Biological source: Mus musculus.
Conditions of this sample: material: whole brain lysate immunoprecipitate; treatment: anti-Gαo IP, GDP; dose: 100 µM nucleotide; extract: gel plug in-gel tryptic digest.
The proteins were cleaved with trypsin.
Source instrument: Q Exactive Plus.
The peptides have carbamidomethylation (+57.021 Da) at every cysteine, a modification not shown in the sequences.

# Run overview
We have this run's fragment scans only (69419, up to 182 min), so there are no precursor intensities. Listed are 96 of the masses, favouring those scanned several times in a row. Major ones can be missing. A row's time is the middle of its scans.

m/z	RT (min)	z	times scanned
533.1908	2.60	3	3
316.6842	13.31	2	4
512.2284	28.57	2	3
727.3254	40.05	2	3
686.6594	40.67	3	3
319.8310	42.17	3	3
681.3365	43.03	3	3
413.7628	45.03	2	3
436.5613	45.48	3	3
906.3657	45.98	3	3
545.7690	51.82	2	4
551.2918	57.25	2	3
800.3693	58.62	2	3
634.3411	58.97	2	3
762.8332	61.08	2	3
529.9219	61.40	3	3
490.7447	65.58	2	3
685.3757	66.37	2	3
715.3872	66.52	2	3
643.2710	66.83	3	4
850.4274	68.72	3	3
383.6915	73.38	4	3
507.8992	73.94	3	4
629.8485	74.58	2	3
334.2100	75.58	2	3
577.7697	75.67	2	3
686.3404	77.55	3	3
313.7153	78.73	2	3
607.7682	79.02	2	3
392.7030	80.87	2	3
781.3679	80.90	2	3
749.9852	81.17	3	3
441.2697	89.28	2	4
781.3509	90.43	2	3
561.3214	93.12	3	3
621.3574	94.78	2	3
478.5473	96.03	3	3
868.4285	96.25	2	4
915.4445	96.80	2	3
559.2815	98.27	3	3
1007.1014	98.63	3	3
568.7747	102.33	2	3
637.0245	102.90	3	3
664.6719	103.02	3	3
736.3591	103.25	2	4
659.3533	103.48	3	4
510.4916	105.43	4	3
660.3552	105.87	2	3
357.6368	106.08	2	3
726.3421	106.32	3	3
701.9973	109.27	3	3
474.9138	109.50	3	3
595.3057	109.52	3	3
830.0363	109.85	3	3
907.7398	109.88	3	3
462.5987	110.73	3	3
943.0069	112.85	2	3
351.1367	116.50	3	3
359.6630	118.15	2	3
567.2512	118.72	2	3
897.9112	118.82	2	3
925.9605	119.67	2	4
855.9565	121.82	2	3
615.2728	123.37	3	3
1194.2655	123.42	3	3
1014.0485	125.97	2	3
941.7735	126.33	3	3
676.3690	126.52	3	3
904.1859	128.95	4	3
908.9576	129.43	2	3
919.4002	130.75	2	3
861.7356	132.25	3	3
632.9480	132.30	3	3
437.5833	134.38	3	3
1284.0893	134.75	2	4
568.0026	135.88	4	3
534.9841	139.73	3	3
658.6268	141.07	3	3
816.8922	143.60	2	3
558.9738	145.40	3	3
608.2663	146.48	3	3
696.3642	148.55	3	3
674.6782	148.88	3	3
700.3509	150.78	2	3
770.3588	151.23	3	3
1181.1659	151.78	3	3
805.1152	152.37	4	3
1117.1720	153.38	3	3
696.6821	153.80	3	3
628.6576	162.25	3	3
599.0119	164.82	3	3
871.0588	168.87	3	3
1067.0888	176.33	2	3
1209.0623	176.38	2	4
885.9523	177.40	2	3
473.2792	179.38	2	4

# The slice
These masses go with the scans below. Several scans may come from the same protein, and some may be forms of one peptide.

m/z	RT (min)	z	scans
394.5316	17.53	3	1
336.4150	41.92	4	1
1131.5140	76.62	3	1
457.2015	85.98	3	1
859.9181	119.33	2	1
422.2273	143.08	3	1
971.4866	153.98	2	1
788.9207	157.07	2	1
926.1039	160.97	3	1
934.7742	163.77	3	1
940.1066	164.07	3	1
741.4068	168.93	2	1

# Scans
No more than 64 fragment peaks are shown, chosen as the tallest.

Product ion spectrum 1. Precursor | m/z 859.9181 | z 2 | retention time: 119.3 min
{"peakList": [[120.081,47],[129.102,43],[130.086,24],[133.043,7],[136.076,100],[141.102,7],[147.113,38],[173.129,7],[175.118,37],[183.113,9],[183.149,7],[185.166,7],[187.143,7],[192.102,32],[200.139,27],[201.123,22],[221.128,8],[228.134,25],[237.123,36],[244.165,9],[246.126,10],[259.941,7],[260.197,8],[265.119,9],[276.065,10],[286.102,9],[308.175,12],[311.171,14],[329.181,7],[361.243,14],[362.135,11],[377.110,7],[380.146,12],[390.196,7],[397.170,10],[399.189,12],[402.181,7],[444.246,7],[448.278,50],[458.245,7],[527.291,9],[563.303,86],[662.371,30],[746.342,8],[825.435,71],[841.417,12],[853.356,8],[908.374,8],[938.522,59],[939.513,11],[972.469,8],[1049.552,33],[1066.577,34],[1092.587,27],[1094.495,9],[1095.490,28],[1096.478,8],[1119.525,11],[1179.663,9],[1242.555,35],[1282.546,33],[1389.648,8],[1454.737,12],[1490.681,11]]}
Peak annotations: 136.076 is imm(Y) | 563.303 is y5 | 825.435 is y7 | 938.522 is y8 | 448.278 is y4 | 129.102 is y1-H2O | 147.113 is y1 | 237.123 is a2 | 1066.577 is y9 | 1049.552 is y9-NH3 | 662.371 is y6 | 130.086 is y1-NH3 | 361.243 is y3 | 380.146 is b3 | 362.135 is b3-H2O | 276.065 is internal DC | 265.119 is b2 | 1179.663 is y10 | 260.197 is y2 | 402.181 is internal CLQ | 133.043 is imm(C(cam)) | 377.110 is internal TDC
Candidates, best first:
  YTDCLQLYVN[+0.9840]STLK [99%]

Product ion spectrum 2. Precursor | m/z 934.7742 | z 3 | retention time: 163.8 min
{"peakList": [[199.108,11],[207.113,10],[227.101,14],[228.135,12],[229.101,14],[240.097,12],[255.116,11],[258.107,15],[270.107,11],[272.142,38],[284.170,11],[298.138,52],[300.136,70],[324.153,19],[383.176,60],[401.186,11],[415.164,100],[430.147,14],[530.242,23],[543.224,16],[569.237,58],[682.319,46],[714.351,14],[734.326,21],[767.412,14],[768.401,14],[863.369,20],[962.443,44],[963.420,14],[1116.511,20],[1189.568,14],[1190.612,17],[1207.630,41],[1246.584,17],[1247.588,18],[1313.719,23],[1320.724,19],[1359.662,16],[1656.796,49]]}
Peak annotations: 415.164 is b3 | 300.136 is b2 | 569.237 is b5 | 298.138 is internal PEA | 1656.796 is y15 | 682.319 is b6 | 962.443 is y8 | 272.142 is a2 | 734.326 is y6 | 863.369 is y7 | 1247.588 is y11 M+1 | 1246.584 is y11 | 1359.662 is y12 | 227.101 is internal EP | 1189.568 is y10 | 228.135 is internal NL | 199.108 is internal EP-CO | 270.107 is internal DPG | 284.170 is y2
Candidates, best first:
  [+26.0157]-ICDPGLTSFEPEALGNLVEGMDFHK [90%]

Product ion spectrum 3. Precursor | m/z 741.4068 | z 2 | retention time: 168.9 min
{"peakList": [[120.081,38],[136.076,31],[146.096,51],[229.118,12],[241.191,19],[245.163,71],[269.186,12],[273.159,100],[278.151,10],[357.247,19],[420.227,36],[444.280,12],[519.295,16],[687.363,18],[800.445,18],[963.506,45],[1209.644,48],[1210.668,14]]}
Peak annotations: 273.159 is b2 | 245.163 is a2 | 1209.644 is y11 | 963.506 is y9 | 120.081 is imm(F) | 420.227 is b3 | 136.076 is imm(Y) | 357.247 is y3 | 800.445 is y8 | 687.363 is y7 | 519.295 is b4 | 444.280 is y4
Candidates, best first:
  [+26.0157]-VFFVYIGGESPLK [80%]
  something unlisted [20%]

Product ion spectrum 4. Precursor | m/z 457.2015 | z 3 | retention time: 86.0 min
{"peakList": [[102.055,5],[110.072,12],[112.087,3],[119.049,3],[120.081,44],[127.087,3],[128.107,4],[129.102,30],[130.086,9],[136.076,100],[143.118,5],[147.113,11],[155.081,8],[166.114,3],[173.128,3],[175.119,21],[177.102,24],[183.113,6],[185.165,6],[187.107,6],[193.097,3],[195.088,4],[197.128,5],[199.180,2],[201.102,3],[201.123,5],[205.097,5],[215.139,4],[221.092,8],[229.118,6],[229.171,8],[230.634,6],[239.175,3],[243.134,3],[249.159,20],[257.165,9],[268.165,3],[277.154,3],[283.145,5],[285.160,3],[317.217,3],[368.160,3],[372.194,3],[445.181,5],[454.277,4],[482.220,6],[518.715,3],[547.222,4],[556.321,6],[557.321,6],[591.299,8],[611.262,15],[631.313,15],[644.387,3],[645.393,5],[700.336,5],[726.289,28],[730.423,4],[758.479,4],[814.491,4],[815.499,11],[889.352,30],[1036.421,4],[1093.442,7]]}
Peak annotations: 120.081 is imm(F) | 129.102 is y1-H2O | 611.262 is y11++ | 147.113 is y1 | 130.086 is y1-NH3 | 1093.442 is b10 | 102.055 is imm(E) | 1036.421 is b9
Candidates, best first:
  FQTEDDAQTGEK via the M+1 peak [30%]
  something unlisted [70%]

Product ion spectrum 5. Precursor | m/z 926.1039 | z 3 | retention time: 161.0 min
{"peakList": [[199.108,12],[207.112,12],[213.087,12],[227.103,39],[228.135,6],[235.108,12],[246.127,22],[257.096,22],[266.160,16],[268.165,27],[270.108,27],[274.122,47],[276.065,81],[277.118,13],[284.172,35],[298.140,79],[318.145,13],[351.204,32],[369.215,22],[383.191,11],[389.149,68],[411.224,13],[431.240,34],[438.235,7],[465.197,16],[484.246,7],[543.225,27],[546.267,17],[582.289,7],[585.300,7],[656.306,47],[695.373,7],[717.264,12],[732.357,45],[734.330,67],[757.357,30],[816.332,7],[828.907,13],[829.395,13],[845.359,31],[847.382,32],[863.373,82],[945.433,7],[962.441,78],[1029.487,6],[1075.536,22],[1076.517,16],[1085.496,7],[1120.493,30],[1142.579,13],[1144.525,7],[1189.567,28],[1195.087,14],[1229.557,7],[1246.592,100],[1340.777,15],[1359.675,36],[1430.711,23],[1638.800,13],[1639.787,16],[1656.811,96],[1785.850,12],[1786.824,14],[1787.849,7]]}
Against scan 2, this peptide measures about 26.01 Da lighter. Recurring here: that scan's y2, y6, y7, y8, y10, y11, y12 and y15. Moved by the same mass: scan 2's b2 to 274.122, b3 to 389.149, b5 to 543.225, b6 to 656.306.
Peak annotations: 1246.592 is y11 | 1656.811 is y15 | 863.373 is y7 | 276.065 is internal CD | 298.140 is internal PEA | 962.441 is y8 | 389.149 is b3 | 734.330 is y6 | 656.306 is b6 | 274.122 is b2 | 227.103 is internal EP | 1359.675 is y12 | 284.172 is y2 | 431.240 is y3 | 845.359 is y7-H2O | 757.357 is b7 | 1120.493 is b10 | 1189.567 is y10 | 268.165 is internal PGL | 270.108 is internal DPG | 543.225 is b5 | 1430.711 is y13 | 246.127 is a2 | 369.215 is internal PGLT | 546.267 is y4 | 266.160 is y2-H2O | 465.197 is internal TSFE | 1639.787 is y15-NH3 | 828.907 is y15++ | 1638.800 is y15-H2O | 411.224 is internal PEAL | 277.118 is internal FE | 1785.850 is y16 | 207.112 is internal SF-CO | 199.108 is internal EP-CO | 213.087 is internal DP | 235.108 is internal SF | 383.191 is internal DPGL | 1229.557 is y11-NH3 | 582.289 is internal PEALGN | 228.135 is internal NL
Candidates, best first:
  ICDPGLTSFEPEALGNLVEGMDFHK [99%]

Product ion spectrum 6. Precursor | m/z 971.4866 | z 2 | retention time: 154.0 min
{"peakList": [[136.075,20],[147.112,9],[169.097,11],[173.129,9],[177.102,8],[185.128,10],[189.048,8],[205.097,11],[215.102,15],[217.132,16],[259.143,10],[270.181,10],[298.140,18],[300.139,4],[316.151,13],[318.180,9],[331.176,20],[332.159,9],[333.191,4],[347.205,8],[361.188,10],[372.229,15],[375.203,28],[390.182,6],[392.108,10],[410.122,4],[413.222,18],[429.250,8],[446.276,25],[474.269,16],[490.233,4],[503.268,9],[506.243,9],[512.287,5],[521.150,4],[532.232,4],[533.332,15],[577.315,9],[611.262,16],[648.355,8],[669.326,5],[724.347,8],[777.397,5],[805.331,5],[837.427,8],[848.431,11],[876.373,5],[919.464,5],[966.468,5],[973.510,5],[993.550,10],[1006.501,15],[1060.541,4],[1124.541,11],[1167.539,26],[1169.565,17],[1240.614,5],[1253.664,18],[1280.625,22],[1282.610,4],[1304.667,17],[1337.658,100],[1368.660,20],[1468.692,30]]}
Peak annotations: 1337.658 is y13 | 1468.692 is y14 | 375.203 is b4 | 446.276 is a5 | 136.075 is imm(Y) | 1169.565 is y11 | 474.269 is b5 | 533.332 is y5 | 1006.501 is y10 | 205.097 is b2 | 848.431 is y8 | 270.181 is internal LGV | 318.180 is b3 | 332.159 is internal PAY | 147.112 is y1 | 347.205 is a4 | 648.355 is y6 | 177.102 is a2 | 669.326 is y13++ | 919.464 is y9 | 1240.614 is y12 | 777.397 is y7 | 300.139 is internal MPA
Candidates, best first:
  GFLGVMPAYSAAEDALTTK [99%]

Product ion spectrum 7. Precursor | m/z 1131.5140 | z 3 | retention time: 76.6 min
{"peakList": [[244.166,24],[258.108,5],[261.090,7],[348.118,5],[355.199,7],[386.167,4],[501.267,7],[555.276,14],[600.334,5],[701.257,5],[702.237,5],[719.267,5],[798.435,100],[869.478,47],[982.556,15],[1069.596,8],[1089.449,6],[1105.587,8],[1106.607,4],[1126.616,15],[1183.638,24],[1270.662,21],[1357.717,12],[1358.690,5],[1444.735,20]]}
Peak annotations: 798.435 is y7 | 869.478 is y8 | 244.166 is y2 | 1183.638 is y12 | 1270.662 is y13 | 1444.735 is y15 | 982.556 is y9 | 1126.616 is y11 | 555.276 is internal PTVQE | 1357.717 is y14 | 1069.596 is y10 | 355.199 is y3-H2O | 261.090 is internal EM | 501.267 is y4 | 1089.449 is b9 | 719.267 is b6 | 701.257 is b6-H2O | 600.334 is y5 | 258.108 is internal QE | 702.237 is b6-NH3 | 348.118 is b3 | 386.167 is internal QEQ
Candidates, best first:
  SEMENQEQIEESKEQESSSGGSLAPTVQEPK [99%]

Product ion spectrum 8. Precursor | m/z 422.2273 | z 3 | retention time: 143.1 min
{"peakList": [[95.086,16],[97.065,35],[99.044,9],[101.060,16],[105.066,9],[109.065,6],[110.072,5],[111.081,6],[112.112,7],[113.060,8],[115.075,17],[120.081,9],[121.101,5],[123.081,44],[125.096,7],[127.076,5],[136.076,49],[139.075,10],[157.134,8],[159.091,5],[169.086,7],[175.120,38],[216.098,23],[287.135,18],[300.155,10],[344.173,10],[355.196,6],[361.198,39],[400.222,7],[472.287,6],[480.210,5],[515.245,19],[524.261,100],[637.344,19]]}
Peak annotations: 524.261 is y3 | 136.076 is imm(Y) | 361.198 is y2 | 175.120 is y1 | 216.098 is b2 | 515.245 is b5 | 637.344 is y4 | 287.135 is b3 | 300.155 is internal AID | 344.173 is y2-NH3 | 400.222 is b4 | 159.091 is imm(W)
Candidates, best first:
  SQAIDLLYWR [99%]

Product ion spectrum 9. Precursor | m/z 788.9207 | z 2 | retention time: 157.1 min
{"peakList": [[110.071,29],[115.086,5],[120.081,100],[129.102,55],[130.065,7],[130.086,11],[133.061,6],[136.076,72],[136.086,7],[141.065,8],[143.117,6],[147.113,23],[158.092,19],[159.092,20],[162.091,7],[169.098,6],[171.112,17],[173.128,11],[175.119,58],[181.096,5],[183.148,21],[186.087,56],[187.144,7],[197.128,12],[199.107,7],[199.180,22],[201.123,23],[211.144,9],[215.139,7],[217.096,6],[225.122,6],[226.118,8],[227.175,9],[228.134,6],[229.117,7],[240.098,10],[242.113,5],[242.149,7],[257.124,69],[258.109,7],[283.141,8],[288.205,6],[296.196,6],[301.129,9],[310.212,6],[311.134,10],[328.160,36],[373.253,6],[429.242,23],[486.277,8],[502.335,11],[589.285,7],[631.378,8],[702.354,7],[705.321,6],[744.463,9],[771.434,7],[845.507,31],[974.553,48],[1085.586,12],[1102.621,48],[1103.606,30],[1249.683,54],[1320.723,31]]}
Peak annotations: 120.081 is imm(F) | 257.124 is b3 | 175.119 is y1 | 186.087 is b2 | 1249.683 is y10 | 974.553 is y8 | 1102.621 is y9 | 328.160 is b4 | 845.507 is y7 | 1320.723 is y11 | 199.180 is internal LI-CO | 158.092 is a2 | 1085.586 is y9-NH3 | 197.128 is internal TL-H2O | 502.335 is y4 | 311.134 is b4-NH3 | 240.098 is b3-NH3 | 227.175 is internal LI | 744.463 is y6 | 631.378 is y5 | 215.139 is internal TL | 187.144 is internal TL-CO | 258.109 is internal QE | 288.205 is y2
Candidates, best first:
  NAAAFQETLETLIR [99%]

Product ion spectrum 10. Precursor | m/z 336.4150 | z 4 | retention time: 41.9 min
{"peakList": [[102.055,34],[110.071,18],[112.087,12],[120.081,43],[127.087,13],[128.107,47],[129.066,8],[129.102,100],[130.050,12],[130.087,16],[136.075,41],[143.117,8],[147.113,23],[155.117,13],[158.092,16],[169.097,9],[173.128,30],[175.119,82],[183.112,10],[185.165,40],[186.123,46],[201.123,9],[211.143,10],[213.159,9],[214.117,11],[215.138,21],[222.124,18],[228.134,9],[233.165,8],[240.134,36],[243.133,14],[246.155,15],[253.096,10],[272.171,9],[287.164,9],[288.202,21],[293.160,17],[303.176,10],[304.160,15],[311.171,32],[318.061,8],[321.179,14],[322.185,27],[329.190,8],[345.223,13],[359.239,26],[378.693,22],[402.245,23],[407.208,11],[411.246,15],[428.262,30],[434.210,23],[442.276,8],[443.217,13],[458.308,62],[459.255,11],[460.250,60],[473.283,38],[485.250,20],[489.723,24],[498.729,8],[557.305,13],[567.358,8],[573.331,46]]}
Peak annotations: 175.119 is y1 | 120.081 is imm(F) | 136.075 is imm(Y) | 240.134 is b2-H2O | 102.055 is a1 | 311.171 is b3-H2O | 322.185 is y2 | 434.210 is y6-H2O++ | 378.693 is y5++ | 485.250 is y3 | 158.092 is y1-NH3 | 321.179 is y4++ | 443.217 is y6++ | 112.087 is imm(R-NH3) | 498.729 is y7-H2O++
Candidates, best first:
  EKAEEDRYFR [99%]

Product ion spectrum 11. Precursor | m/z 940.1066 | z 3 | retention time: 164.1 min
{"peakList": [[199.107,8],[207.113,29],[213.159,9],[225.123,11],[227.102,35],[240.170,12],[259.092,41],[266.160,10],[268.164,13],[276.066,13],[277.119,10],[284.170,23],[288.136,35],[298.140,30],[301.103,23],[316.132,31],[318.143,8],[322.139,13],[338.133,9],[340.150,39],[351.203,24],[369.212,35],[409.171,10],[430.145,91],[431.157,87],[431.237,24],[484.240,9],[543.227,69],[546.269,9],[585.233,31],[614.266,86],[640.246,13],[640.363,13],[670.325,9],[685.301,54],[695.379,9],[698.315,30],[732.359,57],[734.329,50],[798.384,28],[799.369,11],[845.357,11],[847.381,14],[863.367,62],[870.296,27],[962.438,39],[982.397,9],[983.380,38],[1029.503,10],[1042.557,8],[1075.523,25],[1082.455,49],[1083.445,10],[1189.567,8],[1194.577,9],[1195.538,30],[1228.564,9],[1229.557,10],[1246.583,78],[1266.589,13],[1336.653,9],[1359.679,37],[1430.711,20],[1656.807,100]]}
Compared with scan 5, the neutral mass is about 42.01 Da heavier. The peaks in common include that scan's y6, y7, y8, y10, y11, y12, y13 and y15. Moved by the same mass: scan 5's b2 to 316.132, b3 to 431.157, b5 to 585.233, b6 to 698.315, b7 to 799.369.
Peak annotations: 1656.807 is y15 | 431.157 is b3 | 1246.583 is y11 | 863.367 is y7 | 734.329 is y6 | 962.438 is y8 | 1359.679 is y12 | 227.102 is internal EP | 288.136 is a2 | 369.212 is internal PGLT | 316.132 is b2 | 585.233 is b5 | 698.315 is b6 | 298.140 is internal PEA | 1075.523 is y9 | 431.237 is y3 | 284.170 is y2 | 1430.711 is y13 | 268.164 is internal PGL | 276.066 is internal CD | 799.369 is b7 | 845.357 is y7-H2O | 266.160 is y2-H2O | 277.119 is internal FE | 1229.557 is y11-NH3 | 213.159 is internal LV | 1228.564 is y11-H2O | 1194.577 is y22++ | 546.269 is y4 | 670.325 is a6 | 1189.567 is y10 | 199.107 is internal EP-CO
Candidates, best first:
  [+42.0106]-ICDPGLTSFEPEALGNLVEGMDFHK [90%]

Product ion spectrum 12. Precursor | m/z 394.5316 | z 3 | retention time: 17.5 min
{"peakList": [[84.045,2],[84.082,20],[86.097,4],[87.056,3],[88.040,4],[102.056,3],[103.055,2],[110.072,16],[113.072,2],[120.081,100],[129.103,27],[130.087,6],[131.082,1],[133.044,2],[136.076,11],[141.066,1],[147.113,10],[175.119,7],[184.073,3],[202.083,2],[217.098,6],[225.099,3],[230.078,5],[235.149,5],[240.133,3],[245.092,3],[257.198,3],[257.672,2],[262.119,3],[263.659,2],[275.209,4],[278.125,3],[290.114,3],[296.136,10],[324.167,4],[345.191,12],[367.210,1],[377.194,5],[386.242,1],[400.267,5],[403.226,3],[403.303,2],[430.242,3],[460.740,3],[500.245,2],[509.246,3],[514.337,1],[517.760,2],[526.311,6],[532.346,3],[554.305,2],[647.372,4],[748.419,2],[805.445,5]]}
Peak annotations: 120.081 is imm(F) | 129.103 is y1-H2O | 84.082 is imm(K-NH3) | 147.113 is y1 | 130.087 is y1-NH3 | 230.078 is internal ND | 805.445 is y7 | 275.209 is y2 | 647.372 is y5 | 88.040 is imm(D) | 403.226 is y7++ | 509.246 is y9-NH3++ | 245.092 is b2-NH3 | 262.119 is b2 | 102.056 is imm(E) | 460.740 is y8++ | 532.346 is y4 | 257.198 is y2-H2O | 87.056 is imm(N) | 202.083 is internal ND-CO | 84.045 is imm(E-H2O) | 403.303 is y3 | 257.672 is y4-H2O++ | 517.760 is y9++ | 748.419 is y6 | 386.242 is internal EKK | 514.337 is y4-H2O
Candidates, best first:
  FNDGTDEKKK [99%]

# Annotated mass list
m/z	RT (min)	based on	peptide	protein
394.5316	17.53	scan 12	FNDGTDEKKK	Atp5f1a
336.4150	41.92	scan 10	EKAEEDRYFR	Atp5if1
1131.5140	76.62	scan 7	SEMENQEQIEESKEQESSSGGSLAPTVQEPK	Tmx3
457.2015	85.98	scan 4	FQTEDDAQTGEK via the M+1 peak (only a guess)	Scrib, if the peptide is right
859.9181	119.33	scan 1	YTDCLQLYVN[+0.9840]STLK	Rtn1
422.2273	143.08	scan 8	SQAIDLLYWR	a variant or close relative of Rtn1
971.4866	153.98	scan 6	GFLGVMPAYSAAEDALTTK	Crym
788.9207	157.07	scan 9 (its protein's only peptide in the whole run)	NAAAFQETLETLIR	Gpc5 (rests on one peptide)
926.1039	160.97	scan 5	ICDPGLTSFEPEALGNLVEGMDFHK	Camk2g
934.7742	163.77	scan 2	[+26.0157]-ICDPGLTSFEPEALGNLVEGMDFHK	Camk2g
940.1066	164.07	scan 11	[+42.0106]-ICDPGLTSFEPEALGNLVEGMDFHK	Camk2g
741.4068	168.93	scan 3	[+26.0157]-VFFVYIGGESPLK (uncertain)	Tmx3, if the peptide is right

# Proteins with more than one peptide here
- Scans 1 and 8: 2 peptides of Reticulon-1 (Rtn1, Q8K0T0) or of its close relatives.